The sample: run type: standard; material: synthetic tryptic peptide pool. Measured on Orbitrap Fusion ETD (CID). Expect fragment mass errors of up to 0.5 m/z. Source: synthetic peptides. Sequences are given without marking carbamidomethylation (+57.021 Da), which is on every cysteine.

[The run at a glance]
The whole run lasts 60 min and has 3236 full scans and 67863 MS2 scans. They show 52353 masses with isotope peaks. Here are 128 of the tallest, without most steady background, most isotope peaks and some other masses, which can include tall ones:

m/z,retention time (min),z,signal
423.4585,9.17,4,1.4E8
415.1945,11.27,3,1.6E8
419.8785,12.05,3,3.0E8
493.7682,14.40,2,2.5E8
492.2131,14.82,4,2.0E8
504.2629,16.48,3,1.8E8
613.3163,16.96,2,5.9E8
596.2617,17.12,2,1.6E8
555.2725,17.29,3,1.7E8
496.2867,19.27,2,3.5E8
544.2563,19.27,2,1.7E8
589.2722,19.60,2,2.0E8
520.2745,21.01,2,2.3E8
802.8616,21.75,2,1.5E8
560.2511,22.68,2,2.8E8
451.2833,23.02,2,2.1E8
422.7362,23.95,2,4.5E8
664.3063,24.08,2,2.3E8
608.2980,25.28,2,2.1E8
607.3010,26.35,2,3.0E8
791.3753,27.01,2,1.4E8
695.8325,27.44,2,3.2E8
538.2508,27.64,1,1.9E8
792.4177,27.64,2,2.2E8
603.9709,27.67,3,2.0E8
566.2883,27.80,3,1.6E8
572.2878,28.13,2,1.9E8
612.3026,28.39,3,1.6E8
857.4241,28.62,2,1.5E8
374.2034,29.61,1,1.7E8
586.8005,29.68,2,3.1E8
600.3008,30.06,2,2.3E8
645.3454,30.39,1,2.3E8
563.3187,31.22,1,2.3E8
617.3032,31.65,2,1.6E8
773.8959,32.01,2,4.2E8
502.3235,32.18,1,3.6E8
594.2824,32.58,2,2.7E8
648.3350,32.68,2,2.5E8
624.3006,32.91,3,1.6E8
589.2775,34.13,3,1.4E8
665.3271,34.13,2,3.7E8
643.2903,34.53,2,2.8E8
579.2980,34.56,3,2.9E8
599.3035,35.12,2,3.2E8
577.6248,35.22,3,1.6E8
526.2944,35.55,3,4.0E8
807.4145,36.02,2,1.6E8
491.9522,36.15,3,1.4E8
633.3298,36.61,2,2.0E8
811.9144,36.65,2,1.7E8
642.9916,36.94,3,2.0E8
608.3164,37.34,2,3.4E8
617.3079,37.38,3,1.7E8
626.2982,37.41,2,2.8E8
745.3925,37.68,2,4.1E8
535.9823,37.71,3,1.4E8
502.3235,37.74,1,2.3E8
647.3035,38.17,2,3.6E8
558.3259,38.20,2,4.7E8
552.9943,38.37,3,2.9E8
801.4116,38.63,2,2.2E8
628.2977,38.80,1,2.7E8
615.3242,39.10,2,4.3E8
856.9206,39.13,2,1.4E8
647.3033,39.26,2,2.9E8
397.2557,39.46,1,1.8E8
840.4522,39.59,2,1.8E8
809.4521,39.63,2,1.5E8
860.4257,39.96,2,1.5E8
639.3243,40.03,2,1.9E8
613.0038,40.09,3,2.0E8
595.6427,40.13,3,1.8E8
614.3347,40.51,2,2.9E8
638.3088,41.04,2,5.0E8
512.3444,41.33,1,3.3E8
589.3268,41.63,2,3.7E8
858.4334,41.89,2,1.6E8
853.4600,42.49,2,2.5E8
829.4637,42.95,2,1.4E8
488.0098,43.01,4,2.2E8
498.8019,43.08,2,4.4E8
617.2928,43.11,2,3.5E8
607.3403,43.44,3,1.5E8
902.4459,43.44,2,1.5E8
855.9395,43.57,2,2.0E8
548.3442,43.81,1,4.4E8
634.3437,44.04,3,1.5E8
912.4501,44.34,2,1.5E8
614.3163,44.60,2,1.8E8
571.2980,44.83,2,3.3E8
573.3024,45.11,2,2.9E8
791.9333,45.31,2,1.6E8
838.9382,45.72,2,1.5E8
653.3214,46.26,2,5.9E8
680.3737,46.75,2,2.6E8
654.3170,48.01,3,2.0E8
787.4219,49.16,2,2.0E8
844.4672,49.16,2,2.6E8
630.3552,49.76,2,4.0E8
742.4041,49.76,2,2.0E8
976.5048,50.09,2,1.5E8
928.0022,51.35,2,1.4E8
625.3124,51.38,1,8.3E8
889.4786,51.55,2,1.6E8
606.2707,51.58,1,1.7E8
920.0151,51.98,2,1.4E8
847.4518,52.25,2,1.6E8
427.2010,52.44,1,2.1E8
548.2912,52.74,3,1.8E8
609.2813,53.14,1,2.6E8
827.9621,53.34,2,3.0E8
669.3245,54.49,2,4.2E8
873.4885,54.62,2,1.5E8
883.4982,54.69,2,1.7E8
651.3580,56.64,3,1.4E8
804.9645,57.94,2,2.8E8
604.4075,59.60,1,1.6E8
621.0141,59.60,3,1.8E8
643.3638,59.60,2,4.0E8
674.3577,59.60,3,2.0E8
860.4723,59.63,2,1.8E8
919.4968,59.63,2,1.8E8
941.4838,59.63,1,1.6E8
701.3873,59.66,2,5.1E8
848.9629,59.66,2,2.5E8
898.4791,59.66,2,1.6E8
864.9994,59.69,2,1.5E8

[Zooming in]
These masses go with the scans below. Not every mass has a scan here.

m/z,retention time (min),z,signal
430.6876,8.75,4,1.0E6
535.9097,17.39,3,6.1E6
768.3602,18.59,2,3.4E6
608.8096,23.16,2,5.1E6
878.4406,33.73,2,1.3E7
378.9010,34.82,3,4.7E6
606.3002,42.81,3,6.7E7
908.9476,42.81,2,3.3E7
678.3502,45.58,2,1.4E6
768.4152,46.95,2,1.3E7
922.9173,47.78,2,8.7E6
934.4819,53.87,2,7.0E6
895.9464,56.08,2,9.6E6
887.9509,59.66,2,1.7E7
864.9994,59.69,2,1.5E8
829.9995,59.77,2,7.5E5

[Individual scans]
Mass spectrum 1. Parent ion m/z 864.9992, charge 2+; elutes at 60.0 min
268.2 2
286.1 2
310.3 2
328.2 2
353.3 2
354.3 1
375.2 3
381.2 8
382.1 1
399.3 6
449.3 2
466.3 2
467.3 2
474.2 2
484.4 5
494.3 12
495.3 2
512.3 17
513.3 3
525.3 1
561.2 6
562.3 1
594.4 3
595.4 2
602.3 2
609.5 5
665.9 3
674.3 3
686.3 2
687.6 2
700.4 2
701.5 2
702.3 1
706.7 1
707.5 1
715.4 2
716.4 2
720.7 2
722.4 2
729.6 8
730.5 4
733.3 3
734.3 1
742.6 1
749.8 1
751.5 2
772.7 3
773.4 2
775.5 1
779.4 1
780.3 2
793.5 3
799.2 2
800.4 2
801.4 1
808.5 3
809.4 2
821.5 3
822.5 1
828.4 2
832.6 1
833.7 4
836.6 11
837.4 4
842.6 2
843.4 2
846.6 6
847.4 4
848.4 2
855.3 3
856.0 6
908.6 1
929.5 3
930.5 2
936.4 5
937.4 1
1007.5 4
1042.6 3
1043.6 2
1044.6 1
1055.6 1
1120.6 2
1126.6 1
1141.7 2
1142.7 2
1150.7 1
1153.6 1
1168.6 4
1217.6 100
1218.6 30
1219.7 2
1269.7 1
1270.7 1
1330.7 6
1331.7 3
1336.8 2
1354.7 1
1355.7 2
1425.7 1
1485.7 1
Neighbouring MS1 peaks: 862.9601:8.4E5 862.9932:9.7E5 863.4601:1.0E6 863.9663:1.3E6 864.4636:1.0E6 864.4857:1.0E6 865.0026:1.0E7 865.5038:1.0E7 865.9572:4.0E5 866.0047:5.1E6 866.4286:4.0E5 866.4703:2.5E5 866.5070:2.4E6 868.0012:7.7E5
Putative IDs:
1. ALTLLPIADFLSVAER 0.99
What each peak is:
ion	m/z
y_3	375.2
y_4	474.2
y_5	561.2
y_6	674.3
y_7	821.5
y_8	936.4
y_9	1007.5
y_11	1217.6
y_12	1330.7
y_12²⁺	665.9
b_4	399.3
b_5	512.3
b_8	793.5
b_11	1168.6
b_3-H2O	268.2
b_4-H2O	381.2
b_5-H2O	494.3
b_13-H2O	1336.8
a_5	484.4
prec-H2O²⁺	856.0
b_4-H2O+i	382.1
b_5-H2O+i	495.3
b_5+i	513.3
y_5+i	562.3
y_7+i	822.5
y_8+i	937.4
y_11+i	1218.6
y_12+i	1331.7

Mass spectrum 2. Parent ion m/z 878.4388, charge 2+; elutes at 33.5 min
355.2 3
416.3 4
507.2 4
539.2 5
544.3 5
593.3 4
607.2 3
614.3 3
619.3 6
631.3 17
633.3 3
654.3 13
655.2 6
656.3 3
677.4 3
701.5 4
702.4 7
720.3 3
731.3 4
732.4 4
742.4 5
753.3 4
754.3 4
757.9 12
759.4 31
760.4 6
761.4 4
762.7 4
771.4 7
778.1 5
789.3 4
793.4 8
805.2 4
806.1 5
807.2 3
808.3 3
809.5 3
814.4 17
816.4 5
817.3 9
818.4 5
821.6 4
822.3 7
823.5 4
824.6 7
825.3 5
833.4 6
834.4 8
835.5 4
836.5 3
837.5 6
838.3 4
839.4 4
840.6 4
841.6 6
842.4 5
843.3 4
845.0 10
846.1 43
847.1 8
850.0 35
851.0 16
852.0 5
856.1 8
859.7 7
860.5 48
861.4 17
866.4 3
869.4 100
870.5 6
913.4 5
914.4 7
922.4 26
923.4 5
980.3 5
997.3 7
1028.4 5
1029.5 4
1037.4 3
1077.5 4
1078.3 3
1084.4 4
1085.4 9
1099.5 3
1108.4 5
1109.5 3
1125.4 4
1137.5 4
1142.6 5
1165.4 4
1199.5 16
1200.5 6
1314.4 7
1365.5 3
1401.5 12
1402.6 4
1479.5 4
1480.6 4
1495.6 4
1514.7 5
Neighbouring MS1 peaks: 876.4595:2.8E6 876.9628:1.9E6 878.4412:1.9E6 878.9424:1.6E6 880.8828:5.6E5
Putative IDs:
1. QLLSN(+0.98)GGYYGASQQLR 0.98
What each peak is:
ion	m/z
y_3	416.3
y_4	544.3
y_5	631.3
y_6	702.4
y_7	759.4
y_8	922.4
y_9	1085.4
y_10	1142.6
y_11	1199.5
y_13	1401.5
y_14	1514.7
y_14²⁺	757.9
y_15²⁺	814.4
b_3	355.2
b_8	834.4
b_9	997.3
y_7-NH3	742.4
b_5-H2O	539.2
b_7-NH3	654.3
b_8-H2O	816.4
b_8-NH3	817.3
b_9-NH3	980.3
b_10-NH3	1037.4
b_11-NH3	1108.4
prec-H2O²⁺	869.4
b_7-NH3+i	655.2
y_7+i	760.4
b_8-NH3+i	818.4
b_8+i	835.5
y_8+i	923.4
b_11-NH3+i	1109.5
y_11+i	1200.5
y_13+i	1402.6

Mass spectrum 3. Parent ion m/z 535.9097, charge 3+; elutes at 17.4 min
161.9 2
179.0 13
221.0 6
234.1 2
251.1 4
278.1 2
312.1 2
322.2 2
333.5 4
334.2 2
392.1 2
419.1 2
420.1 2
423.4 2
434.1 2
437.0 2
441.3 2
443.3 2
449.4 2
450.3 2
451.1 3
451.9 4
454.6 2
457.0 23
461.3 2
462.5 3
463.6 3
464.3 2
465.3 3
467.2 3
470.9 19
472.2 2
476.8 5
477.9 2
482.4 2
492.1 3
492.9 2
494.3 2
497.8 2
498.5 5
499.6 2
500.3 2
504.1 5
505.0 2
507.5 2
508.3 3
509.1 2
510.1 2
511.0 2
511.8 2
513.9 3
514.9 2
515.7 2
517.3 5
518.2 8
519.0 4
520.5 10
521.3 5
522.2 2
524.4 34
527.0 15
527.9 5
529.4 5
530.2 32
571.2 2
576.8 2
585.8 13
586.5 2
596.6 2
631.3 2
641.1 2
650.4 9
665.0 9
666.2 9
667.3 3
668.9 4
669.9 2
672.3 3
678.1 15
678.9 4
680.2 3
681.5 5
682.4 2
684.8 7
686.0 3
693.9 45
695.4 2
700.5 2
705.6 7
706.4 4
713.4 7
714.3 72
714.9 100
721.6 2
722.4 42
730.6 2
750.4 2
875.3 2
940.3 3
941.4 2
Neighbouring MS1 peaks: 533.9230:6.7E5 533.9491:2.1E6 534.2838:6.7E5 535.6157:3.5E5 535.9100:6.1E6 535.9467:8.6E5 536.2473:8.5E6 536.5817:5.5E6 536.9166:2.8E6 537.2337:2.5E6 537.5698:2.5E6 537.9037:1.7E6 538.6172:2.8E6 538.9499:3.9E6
Putative IDs:
1. IHTGEQPYKCNVC 0.90
What each peak is:
ion	m/z
y_1	179.0
y_2	278.1
y_7	940.3
y_7²⁺	470.9
y_11²⁺	678.1
b_2	251.1
b_6	666.2
b_11²⁺	665.0
b_12²⁺	714.3
prec-H2O³⁺	530.2
b_6+i	667.3
y_7+i	941.4

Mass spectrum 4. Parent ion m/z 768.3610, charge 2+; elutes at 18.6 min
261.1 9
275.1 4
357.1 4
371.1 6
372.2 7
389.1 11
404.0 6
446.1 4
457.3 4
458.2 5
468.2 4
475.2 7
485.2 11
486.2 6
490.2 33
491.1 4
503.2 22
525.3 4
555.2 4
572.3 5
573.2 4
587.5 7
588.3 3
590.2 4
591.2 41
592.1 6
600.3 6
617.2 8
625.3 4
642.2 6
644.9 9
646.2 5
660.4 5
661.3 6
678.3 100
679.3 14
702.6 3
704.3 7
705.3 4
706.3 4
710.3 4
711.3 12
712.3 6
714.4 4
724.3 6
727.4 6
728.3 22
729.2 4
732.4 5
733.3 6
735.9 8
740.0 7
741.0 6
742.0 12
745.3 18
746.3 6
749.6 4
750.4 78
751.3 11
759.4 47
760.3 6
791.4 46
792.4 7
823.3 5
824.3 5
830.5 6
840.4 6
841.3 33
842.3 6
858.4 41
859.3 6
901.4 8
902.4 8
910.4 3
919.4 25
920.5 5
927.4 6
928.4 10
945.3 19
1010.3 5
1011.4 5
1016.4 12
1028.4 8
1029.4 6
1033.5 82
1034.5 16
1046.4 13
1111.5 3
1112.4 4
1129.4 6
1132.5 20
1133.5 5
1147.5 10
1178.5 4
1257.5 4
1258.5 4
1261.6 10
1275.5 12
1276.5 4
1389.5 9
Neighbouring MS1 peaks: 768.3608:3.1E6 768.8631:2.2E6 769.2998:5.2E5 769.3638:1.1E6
Putative IDs:
1. NEVNCQLSTTQNK 0.75
What each peak is:
ion	m/z
y_2	261.1
y_3	389.1
y_4	490.2
y_5	591.2
y_6	678.3
y_7	791.4
y_8	919.4
y_12²⁺	711.3
b_4	457.3
b_5	617.2
b_6	745.3
b_7	858.4
b_8	945.3
b_9	1046.4
b_10	1147.5
b_11	1275.5
b_12	1389.5
y_3-H2O	371.1
y_3-NH3	372.2
y_6-NH3	661.3
y_8-H2O	901.4
b_5-NH3	600.3
b_6-NH3	728.3
b_7-H2O	840.4
b_7-NH3	841.3
b_8-H2O	927.4
b_8-NH3	928.4
b_9-H2O	1028.4
b_10-H2O	1129.4
b_11-H2O	1257.5
b_11-NH3	1258.5
prec-H2O²⁺	759.4
y_4+i	491.1
y_5+i	592.1
y_6+i	679.3
b_6-NH3+i	729.2
b_6+i	746.3
y_7+i	792.4
b_7-NH3+i	842.3
b_7+i	859.3
y_8+i	920.5
b_11+i	1276.5

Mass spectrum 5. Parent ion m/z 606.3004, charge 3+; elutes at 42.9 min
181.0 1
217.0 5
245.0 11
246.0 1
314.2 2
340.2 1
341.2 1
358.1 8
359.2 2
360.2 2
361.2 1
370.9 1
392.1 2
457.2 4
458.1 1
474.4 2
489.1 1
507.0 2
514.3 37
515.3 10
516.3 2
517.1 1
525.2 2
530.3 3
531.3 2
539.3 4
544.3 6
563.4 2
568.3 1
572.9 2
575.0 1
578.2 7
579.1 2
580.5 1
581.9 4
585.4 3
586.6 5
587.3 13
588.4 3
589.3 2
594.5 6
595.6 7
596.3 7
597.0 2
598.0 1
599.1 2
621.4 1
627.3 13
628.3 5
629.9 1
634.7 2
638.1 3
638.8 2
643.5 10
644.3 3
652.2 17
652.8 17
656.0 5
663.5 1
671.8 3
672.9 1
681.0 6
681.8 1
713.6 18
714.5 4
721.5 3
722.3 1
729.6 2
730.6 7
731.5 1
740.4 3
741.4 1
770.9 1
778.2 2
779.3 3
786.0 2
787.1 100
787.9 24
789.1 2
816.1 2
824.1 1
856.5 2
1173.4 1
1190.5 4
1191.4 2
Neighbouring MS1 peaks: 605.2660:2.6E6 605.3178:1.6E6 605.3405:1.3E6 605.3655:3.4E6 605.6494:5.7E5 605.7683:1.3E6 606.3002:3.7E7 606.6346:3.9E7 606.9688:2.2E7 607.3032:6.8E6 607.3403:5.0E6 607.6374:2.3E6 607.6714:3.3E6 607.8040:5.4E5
Putative IDs:
1. DEFDNAHFTLLGVPNK 0.99
What each peak is:
ion	m/z
y_3	358.1
y_4	457.2
y_5	514.3
y_6	627.3
y_7	740.4
y_10²⁺	563.4
y_12²⁺	656.0
y_13²⁺	713.6
y_14²⁺	787.1
b_2	245.0
b_9²⁺	539.3
b_10	1190.5
b_11²⁺	652.2
b_12²⁺	681.0
b_13²⁺	730.6
b_9-H2O²⁺	530.3
b_11-H2O²⁺	643.5
b_12-H2O²⁺	671.8
a_2	217.0
y_3+i	359.2
y_4+i	458.1
y_5+i	515.3
y_6+i	628.3
y_7+i	741.4
b_10+i	1191.4

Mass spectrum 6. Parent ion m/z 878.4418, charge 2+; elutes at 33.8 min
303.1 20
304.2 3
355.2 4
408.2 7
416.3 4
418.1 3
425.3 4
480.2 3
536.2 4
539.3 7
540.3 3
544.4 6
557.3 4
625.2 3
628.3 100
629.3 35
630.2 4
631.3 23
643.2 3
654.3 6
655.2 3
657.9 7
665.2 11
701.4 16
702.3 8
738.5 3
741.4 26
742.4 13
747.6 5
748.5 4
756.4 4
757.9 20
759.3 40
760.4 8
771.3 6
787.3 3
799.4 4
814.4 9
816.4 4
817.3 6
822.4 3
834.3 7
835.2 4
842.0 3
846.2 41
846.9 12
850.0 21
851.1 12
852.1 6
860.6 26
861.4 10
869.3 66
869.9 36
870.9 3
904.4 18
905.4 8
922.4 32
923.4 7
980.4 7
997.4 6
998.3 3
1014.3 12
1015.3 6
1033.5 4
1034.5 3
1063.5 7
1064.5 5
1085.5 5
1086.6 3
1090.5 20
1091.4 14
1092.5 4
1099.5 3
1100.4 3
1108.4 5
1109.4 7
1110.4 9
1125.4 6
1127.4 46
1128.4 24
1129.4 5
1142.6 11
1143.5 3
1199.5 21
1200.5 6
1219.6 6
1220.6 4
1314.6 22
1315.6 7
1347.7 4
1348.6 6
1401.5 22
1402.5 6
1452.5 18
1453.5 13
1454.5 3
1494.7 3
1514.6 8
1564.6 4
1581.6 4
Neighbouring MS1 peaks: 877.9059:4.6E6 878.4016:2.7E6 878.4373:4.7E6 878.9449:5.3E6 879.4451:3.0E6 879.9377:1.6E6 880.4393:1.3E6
The same precursor as scan 2 and at about the same time. The peaks in common include that scan's y_8, y_9, y_10, y_11, y_13, y_14, y_14²⁺ and y_15²⁺.
Putative IDs:
1. QLLSN(+0.98)GGYYGASQQLR 0.90
What each peak is:
ion	m/z
y_3	416.3
y_4	544.4
y_5	631.3
y_6	702.3
y_7	759.3
y_8	922.4
y_9	1085.5
y_10	1142.6
y_11	1199.5
y_12	1314.6
y_13	1401.5
y_13²⁺	701.4
y_14	1514.6
y_14²⁺	757.9
y_15²⁺	814.4
b_3	355.2
b_5	557.3
b_8	834.3
b_9	997.4
b_15	1581.6
y_7-H2O	741.4
y_8-H2O	904.4
b_4-NH3	425.3
b_5-H2O	539.3
b_7-NH3	654.3
b_8-H2O	816.4
b_8-NH3	817.3
b_9-NH3	980.4
b_11-NH3	1108.4
b_15-NH3	1564.6
a_7	643.2
prec-H2O²⁺	869.3
b_7-NH3+i	655.2
y_7-H2O+i	742.4
y_7+i	760.4
b_8+i	835.2
y_8+i	923.4
b_9+i	998.3
y_9+i	1086.6
y_10+i	1143.5
y_11+i	1200.5
y_12+i	1315.6
y_13+i	1402.5

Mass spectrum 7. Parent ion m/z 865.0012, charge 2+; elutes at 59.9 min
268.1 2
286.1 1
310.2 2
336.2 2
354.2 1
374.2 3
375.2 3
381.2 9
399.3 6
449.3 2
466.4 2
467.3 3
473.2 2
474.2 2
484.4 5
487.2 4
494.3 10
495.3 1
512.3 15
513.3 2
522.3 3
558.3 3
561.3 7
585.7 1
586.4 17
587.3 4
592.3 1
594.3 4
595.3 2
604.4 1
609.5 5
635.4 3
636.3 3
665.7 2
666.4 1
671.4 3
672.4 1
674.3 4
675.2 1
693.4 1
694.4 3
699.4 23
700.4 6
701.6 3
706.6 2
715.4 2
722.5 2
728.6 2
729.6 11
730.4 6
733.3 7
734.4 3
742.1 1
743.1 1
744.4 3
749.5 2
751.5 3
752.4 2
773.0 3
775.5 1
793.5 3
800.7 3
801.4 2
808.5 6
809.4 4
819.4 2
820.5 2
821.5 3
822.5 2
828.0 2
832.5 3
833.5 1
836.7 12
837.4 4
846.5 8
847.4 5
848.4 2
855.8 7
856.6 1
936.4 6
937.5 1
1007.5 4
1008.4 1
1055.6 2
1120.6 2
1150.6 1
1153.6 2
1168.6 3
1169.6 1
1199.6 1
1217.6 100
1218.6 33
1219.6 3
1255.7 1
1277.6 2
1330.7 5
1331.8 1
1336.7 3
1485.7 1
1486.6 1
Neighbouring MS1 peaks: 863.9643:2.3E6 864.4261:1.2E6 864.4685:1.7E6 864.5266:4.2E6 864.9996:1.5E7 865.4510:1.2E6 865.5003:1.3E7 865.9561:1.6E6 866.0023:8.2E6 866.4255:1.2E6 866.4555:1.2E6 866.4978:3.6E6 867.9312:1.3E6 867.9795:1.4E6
The same precursor as scan 1 and at about the same time. Recurring here: that scan's y_4, y_5, y_6, y_7, y_8, y_9, y_11 and y_12.
Putative IDs:
1. ALTLLPIADFLSVAER 0.99
What each peak is:
ion	m/z
y_4	474.2
y_5	561.3
y_6	674.3
y_7	821.5
y_8	936.4
y_9	1007.5
y_11	1217.6
y_12	1330.7
y_14²⁺	773.0
b_4	399.3
b_5	512.3
b_8	793.5
b_10	1055.6
b_11	1168.6
b_12	1255.7
b_4-H2O	381.2
b_5-H2O	494.3
b_13-H2O	1336.7
a_5	484.4
a_7	694.4
b_5-H2O+i	495.3
b_5+i	513.3
y_6+i	675.2
y_8+i	937.5
y_9+i	1008.4
b_11+i	1169.6
y_11+i	1218.6
y_12+i	1331.8

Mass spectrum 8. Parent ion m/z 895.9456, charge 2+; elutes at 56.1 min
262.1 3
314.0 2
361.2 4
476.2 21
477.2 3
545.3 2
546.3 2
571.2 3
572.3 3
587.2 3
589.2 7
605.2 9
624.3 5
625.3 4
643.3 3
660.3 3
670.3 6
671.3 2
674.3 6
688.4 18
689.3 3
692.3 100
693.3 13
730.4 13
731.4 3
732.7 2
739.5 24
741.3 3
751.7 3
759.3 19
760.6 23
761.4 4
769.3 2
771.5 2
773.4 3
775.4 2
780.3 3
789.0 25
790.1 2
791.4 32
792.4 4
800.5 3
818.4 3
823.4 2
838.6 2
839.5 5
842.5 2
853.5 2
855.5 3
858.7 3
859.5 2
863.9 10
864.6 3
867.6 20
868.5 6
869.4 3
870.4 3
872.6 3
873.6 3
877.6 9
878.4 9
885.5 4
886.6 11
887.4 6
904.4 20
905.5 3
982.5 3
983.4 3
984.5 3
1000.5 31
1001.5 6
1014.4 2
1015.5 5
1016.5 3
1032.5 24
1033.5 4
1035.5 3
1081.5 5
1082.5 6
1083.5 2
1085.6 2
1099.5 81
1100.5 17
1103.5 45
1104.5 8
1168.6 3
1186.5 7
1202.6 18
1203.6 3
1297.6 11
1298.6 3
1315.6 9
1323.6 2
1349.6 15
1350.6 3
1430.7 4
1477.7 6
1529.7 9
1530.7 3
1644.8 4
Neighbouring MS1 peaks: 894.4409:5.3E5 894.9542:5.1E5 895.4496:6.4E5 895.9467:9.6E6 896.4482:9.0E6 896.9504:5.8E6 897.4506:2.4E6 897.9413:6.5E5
Putative IDs:
1. DVVQM(+15.99)VAQLVSEDVDK 0.99
What each peak is:
ion	m/z
y_2	262.1
y_3	361.2
y_4	476.2
y_5	605.2
y_6	692.3
y_7	791.4
y_8	904.4
y_9	1032.5
y_10	1103.5
y_11	1202.6
y_12	1349.6
y_13	1477.7
y_13²⁺	739.5
y_14²⁺	789.0
b_5	589.2
b_6	688.4
b_7	759.3
b_9	1000.5
b_10	1099.5
b_11	1186.5
b_12	1315.6
b_13	1430.7
b_14	1529.7
b_15	1644.8
y_5-H2O	587.2
y_6-H2O	674.3
y_7-H2O	773.4
y_9-H2O	1014.4
y_9-NH3	1015.5
y_10-H2O	1085.6
y_13-H2O²⁺	730.4
b_5-H2O	571.2
b_6-H2O	670.3
b_7-H2O	741.3
b_9-H2O	982.5
b_9-NH3	983.4
b_10-H2O	1081.5
b_10-NH3	1082.5
b_11-H2O	1168.6
b_12-H2O	1297.6
a_6	660.3
y_4+i	477.2
b_6+i	689.3
y_6+i	693.3
y_7+i	792.4
y_8+i	905.5
b_9+i	1001.5
y_9-NH3+i	1016.5
y_9+i	1033.5
b_10-NH3+i	1083.5
b_10+i	1100.5
y_10+i	1104.5
y_11+i	1203.6
y_12+i	1350.6
b_14+i	1530.7

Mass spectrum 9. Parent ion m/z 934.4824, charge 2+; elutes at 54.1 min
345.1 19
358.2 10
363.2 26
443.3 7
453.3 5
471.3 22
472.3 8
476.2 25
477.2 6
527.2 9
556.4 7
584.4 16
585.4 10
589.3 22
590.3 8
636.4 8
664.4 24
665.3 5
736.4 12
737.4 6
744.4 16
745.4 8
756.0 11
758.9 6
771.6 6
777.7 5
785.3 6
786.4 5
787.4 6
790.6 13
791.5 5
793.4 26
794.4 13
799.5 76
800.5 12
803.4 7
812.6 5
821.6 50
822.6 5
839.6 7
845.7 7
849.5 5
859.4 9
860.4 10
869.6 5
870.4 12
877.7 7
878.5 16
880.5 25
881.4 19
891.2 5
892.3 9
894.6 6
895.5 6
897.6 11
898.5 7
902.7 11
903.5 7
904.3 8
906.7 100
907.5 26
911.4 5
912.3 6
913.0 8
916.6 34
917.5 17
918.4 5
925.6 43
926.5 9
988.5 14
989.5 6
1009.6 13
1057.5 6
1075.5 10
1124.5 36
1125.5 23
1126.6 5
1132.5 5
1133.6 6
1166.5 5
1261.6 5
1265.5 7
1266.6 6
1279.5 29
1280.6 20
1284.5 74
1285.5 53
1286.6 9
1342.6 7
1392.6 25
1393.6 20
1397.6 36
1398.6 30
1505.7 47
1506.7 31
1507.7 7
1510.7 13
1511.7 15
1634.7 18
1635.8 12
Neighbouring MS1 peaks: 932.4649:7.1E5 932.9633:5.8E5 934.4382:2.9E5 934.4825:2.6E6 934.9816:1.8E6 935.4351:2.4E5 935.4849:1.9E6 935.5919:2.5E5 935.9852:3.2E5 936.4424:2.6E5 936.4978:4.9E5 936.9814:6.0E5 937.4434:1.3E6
Putative IDs:
1. ILMLLCDESGFLIESK 0.99
What each peak is:
ion	m/z
y_3	363.2
y_4	476.2
y_5	589.3
y_6	736.4
y_7	793.4
y_8	880.5
y_9	1009.6
y_10	1124.5
y_11	1284.5
y_12	1397.6
y_13	1510.7
y_13²⁺	756.0
y_14²⁺	821.6
b_3	358.2
b_4	471.3
b_5	584.4
b_6	744.4
b_7	859.4
b_8	988.5
b_9	1075.5
b_10	1132.5
b_11	1279.5
b_12	1392.6
b_13	1505.7
b_14	1634.7
y_3-H2O	345.1
b_4-H2O	453.3
b_9-H2O	1057.5
b_11-H2O	1261.6
a_4	443.3
a_5	556.4
prec-H2O²⁺	925.6
b_4+i	472.3
y_4+i	477.2
y_5+i	590.3
y_6+i	737.4
b_6+i	745.4
y_7+i	794.4
b_8+i	989.5
y_10+i	1125.5
b_11+i	1280.6
y_11+i	1285.5
b_12+i	1393.6
y_12+i	1398.6
b_13+i	1506.7
y_13+i	1511.7
b_14+i	1635.8

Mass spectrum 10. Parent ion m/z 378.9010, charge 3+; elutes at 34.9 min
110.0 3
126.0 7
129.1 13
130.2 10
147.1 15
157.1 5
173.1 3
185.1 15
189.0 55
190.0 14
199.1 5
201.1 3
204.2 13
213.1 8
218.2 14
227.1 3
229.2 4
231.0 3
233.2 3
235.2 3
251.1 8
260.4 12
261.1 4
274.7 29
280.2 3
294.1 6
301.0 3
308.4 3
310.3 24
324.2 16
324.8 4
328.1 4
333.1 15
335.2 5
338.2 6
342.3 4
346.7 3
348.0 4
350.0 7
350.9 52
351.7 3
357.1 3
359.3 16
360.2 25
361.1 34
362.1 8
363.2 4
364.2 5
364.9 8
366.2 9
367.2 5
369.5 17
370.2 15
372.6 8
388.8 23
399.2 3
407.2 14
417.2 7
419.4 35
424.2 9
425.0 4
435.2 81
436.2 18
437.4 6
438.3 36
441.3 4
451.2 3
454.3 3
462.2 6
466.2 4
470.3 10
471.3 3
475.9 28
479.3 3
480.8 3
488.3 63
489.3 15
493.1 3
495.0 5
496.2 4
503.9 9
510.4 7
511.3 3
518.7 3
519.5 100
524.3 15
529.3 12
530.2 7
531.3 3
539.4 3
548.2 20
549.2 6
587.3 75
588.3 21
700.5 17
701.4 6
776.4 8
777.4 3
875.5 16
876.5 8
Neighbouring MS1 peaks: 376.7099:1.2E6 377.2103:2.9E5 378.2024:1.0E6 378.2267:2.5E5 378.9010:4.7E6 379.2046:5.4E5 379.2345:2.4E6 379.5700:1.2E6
Putative IDs:
1. VIFQVILVFG 0.98
What each peak is:
ion	m/z
y_4	435.2
y_5	548.2
b_2	213.1
b_3	360.2
b_4	488.3
b_5	587.3
b_6	700.5
b_6²⁺	350.9
b_7²⁺	407.2
y_4-H2O	417.2
b_4-H2O	470.3
a_2	185.1
y_4+i	436.2
b_4+i	489.3
y_5+i	549.2
b_5+i	588.3
b_6+i	701.4

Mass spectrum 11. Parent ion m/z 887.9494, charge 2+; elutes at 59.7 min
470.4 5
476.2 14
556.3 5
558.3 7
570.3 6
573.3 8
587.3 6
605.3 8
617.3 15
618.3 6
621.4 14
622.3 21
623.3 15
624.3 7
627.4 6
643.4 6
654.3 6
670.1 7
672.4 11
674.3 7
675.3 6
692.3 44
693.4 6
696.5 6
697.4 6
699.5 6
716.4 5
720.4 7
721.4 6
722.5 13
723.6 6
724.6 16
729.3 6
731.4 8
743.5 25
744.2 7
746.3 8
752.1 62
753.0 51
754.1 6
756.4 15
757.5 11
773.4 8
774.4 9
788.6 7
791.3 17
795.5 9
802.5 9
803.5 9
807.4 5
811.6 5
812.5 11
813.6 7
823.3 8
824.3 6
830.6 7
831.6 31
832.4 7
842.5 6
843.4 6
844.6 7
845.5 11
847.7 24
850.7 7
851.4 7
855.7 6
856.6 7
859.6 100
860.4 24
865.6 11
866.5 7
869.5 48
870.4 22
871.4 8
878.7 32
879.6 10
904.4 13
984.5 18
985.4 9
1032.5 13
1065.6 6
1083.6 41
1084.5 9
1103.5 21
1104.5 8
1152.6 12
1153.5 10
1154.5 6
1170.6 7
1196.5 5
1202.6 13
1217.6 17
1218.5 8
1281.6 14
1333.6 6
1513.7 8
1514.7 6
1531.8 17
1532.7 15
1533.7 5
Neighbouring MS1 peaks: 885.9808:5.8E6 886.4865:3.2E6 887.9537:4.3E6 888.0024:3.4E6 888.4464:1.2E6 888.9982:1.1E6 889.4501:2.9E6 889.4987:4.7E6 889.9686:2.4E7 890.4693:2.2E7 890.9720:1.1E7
Compared with scan 8, the neutral mass is about 15.99 Da lighter. The peaks in common include scan 8's y_4, y_5, y_6, y_7, y_8, y_9, y_10 and y_11. Shifted by that mass: scan 8's b_5 to 573.3, b_6 to 672.4, b_7 to 743.5, b_9 to 984.5, b_10 to 1083.6.
Putative IDs:
1. DVVQMVAQLVSEDVDK 0.99
What each peak is:
ion	m/z
y_4	476.2
y_5	605.3
y_6	692.3
y_7	791.3
y_8	904.4
y_9	1032.5
y_10	1103.5
y_11	1202.6
y_12	1333.6
y_13²⁺	731.4
b_5	573.3
b_6	672.4
b_7	743.5
b_8	871.4
b_9	984.5
b_10	1083.6
b_11	1170.6
b_14	1513.7
y_5-H2O	587.3
y_6-H2O	674.3
y_7-H2O	773.4
y_7-NH3	774.4
y_13-H2O²⁺	722.5
b_5-NH3	556.3
b_6-H2O	654.3
b_10-H2O	1065.6
b_11-H2O	1152.6
b_12-H2O	1281.6
prec-H2O²⁺	878.7
y_6+i	693.4
b_9+i	985.4
b_10+i	1084.5
y_10+i	1104.5
b_11-H2O+i	1153.5
b_14+i	1514.7

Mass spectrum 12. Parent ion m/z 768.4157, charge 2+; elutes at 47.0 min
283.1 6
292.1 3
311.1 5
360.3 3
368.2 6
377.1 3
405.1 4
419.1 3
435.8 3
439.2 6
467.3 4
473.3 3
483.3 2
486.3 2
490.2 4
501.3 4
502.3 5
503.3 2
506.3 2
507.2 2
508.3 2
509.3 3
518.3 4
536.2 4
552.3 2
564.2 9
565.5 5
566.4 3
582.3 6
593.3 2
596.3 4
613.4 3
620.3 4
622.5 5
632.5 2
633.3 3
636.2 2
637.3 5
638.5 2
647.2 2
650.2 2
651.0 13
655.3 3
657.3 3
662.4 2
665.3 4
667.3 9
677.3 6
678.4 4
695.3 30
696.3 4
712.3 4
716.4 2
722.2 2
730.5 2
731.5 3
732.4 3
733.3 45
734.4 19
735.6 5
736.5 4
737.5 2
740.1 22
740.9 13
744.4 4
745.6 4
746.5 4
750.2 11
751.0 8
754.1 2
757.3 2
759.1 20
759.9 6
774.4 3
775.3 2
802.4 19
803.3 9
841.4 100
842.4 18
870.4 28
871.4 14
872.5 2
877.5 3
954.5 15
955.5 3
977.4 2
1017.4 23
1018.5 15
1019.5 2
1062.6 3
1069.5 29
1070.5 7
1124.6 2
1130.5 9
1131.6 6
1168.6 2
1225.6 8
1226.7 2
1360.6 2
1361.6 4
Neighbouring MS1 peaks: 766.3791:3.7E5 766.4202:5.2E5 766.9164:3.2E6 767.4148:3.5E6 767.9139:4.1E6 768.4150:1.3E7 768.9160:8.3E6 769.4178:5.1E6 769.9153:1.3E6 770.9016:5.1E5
Putative IDs:
1. YFGVDLPSGNLVVR 0.99
What each peak is:
ion	m/z
y_4	486.3
y_6	657.3
y_7	744.4
y_8	841.4
y_9	954.5
y_10	1069.5
y_11	1168.6
y_12	1225.6
b_2	311.1
b_3	368.2
b_4	467.3
b_6	695.3
b_13	1361.6
b_5-H2O	564.2
b_6-H2O	677.3
b_7-H2O	774.4
a_2	283.1
a_4	439.2
a_6	667.3
prec-H2O²⁺	759.1
b_6+i	696.3
y_8+i	842.4
y_9+i	955.5
y_10+i	1070.5
y_12+i	1226.7

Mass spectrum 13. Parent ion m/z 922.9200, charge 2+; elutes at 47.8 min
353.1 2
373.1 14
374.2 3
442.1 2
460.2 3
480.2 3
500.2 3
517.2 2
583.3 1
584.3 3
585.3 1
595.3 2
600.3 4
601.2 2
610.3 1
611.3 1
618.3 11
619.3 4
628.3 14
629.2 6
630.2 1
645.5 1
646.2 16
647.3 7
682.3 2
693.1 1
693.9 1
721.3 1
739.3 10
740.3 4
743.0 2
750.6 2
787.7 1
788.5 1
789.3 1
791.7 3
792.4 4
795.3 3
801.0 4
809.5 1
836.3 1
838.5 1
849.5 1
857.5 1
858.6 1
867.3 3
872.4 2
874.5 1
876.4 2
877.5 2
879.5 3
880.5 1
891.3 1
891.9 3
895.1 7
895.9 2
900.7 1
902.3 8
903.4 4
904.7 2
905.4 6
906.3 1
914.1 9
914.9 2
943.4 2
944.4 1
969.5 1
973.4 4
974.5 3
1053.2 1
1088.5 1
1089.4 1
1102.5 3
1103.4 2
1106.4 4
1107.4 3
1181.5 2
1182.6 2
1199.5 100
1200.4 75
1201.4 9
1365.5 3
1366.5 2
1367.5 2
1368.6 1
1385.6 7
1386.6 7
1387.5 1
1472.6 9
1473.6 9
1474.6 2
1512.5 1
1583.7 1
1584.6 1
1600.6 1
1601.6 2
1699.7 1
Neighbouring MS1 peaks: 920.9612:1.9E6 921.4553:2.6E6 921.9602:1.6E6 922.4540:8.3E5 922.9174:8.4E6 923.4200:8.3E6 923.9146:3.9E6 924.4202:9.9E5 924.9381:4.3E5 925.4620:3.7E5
Putative IDs:
1. PFQSWPEAYGSDFWK 0.99
What each peak is:
ion	m/z
y_3	480.2
y_5	682.3
y_6	739.3
y_7	902.3
y_8	973.4
y_9	1102.5
y_10	1199.5
y_10²⁺	600.3
y_11	1385.6
y_12	1472.6
y_13²⁺	801.0
b_3	373.1
b_4	460.2
b_5	646.2
b_8	943.4
b_9	1106.4
b_12	1365.5
b_4-H2O	442.1
b_5-H2O	628.3
a_5	618.3
prec-H2O²⁺	914.1
b_3+i	374.2
b_5+i	647.3
y_6+i	740.3
y_7+i	903.4
b_8+i	944.4
y_8+i	974.5
y_9+i	1103.4
b_9+i	1107.4
y_10+i	1200.4
b_12+i	1366.5
y_11+i	1386.6
y_12+i	1473.6

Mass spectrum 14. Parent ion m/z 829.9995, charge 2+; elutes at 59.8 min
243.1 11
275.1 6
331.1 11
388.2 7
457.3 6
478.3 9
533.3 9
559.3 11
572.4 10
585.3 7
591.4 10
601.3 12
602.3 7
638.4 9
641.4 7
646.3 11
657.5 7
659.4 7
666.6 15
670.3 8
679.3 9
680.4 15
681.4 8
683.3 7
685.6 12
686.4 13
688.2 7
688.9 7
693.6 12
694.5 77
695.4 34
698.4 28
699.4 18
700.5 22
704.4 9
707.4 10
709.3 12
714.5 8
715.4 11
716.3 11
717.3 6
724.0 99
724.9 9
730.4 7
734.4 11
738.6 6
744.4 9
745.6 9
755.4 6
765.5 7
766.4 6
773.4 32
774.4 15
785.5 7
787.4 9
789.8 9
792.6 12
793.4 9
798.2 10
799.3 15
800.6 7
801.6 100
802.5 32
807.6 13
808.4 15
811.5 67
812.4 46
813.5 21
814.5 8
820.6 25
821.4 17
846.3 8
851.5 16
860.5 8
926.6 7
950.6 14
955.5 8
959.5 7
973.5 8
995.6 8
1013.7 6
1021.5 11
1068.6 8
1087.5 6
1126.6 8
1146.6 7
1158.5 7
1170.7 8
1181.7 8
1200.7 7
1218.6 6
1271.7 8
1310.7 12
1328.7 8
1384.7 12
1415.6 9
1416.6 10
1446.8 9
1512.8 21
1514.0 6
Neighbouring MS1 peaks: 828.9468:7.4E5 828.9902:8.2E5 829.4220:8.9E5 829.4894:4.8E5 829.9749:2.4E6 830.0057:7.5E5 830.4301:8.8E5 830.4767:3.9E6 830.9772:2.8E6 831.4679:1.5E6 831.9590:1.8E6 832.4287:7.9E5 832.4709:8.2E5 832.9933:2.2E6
Putative IDs:
1. VLPASGLAVFLIM(+15.99)ALK 0.99
What each peak is:
ion	m/z
y_3	331.1
y_4	478.3
y_5	591.4
y_6	704.4
y_7	851.5
y_8	950.6
y_9	1021.5
y_14	1446.8
y_14²⁺	724.0
b_7	638.4
b_8	709.3
b_9	808.4
b_10	955.5
b_11	1068.6
b_12	1181.7
b_13	1328.7
b_15	1512.8
y_2-NH3	243.1
y_6-H2O	686.4
b_13-H2O	1310.7
b_15+i	1514.0

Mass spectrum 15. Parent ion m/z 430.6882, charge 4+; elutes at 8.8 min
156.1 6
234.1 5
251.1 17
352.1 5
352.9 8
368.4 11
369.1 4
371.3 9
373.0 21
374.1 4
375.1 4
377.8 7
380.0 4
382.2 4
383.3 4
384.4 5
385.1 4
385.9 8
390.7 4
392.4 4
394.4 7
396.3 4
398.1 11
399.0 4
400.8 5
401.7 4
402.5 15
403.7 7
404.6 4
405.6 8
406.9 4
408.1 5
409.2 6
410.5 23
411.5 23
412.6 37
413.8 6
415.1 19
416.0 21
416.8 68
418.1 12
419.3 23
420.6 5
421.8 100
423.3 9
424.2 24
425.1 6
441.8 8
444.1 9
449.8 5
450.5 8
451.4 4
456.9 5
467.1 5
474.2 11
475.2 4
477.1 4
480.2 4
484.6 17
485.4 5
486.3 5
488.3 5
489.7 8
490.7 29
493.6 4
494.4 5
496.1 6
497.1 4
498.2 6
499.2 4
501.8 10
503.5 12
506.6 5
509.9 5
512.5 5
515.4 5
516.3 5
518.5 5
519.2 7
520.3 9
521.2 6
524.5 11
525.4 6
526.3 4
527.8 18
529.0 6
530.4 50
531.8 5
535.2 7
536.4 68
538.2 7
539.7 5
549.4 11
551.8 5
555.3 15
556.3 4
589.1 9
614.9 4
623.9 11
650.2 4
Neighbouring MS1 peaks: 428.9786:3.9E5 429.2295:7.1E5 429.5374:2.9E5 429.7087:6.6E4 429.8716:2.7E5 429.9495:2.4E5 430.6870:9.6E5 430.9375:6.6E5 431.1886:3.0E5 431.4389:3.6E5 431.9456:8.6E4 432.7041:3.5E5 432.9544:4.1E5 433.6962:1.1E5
Putative IDs:
1. IHTGEKPHACDTCGH 0.99
What each peak is:
ion	m/z
y_1	156.1
y_3	373.0
y_4	474.2
y_5	589.1
y_9²⁺	527.8
y_14³⁺	536.4
b_2	251.1
b_4	409.2
b_5	538.2
b_11²⁺	623.9
b_5-H2O	520.3
y_3+i	374.1
y_4+i	475.2

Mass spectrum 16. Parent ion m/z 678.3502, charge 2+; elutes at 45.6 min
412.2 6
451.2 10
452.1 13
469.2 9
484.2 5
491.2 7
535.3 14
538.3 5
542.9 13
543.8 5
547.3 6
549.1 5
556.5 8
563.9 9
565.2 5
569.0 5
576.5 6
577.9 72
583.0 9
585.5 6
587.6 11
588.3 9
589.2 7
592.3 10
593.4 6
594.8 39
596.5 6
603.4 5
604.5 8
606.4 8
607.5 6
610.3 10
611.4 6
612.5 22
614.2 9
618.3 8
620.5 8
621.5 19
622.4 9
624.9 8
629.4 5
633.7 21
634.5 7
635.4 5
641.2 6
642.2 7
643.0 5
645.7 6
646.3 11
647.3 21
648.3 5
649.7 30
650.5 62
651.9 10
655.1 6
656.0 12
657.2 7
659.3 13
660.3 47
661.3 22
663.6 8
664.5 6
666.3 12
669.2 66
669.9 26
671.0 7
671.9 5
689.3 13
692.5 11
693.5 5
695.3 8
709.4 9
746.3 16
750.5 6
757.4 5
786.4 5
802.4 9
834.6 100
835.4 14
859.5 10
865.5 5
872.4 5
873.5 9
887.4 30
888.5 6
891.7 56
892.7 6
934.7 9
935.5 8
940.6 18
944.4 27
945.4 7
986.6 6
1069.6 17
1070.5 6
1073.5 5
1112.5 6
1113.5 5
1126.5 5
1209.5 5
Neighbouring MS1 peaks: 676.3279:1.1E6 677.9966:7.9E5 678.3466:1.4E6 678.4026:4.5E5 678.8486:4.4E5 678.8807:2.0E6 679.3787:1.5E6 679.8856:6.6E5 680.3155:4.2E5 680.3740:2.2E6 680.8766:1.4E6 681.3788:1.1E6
Putative IDs:
1. DGNPIIVYLHGSA 0.99
What each peak is:
ion	m/z
y_5	484.2
y_6	647.3
y_7	746.3
y_8	859.5
y_10	1069.6
y_10²⁺	535.3
b_6	610.3
b_7	709.4
b_8	872.4
a_5	469.2
b_6-H2O or y_11²⁺	592.3
prec-H2O²⁺	669.2
y_6+i	648.3
y_10+i	1070.5

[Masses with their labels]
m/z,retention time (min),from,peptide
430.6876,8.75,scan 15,IHTGEKPHACDTCGH
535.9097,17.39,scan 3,IHTGEQPYKCNVC
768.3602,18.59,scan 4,NEVNCQLSTTQNK (uncertain)
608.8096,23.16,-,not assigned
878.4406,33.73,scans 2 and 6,QLLSN(+0.98)GGYYGASQQLR
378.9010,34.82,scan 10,VIFQVILVFG
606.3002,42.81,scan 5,DEFDNAHFTLLGVPNK
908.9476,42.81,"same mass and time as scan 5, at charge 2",DEFDNAHFTLLGVPNK
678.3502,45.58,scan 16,DGNPIIVYLHGSA
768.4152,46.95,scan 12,YFGVDLPSGNLVVR
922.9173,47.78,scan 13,PFQSWPEAYGSDFWK
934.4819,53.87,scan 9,ILMLLCDESGFLIESK
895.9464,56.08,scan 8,DVVQM(+15.99)VAQLVSEDVDK
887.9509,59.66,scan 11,DVVQMVAQLVSEDVDK
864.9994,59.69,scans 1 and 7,ALTLLPIADFLSVAER
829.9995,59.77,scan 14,VLPASGLAVFLIM(+15.99)ALK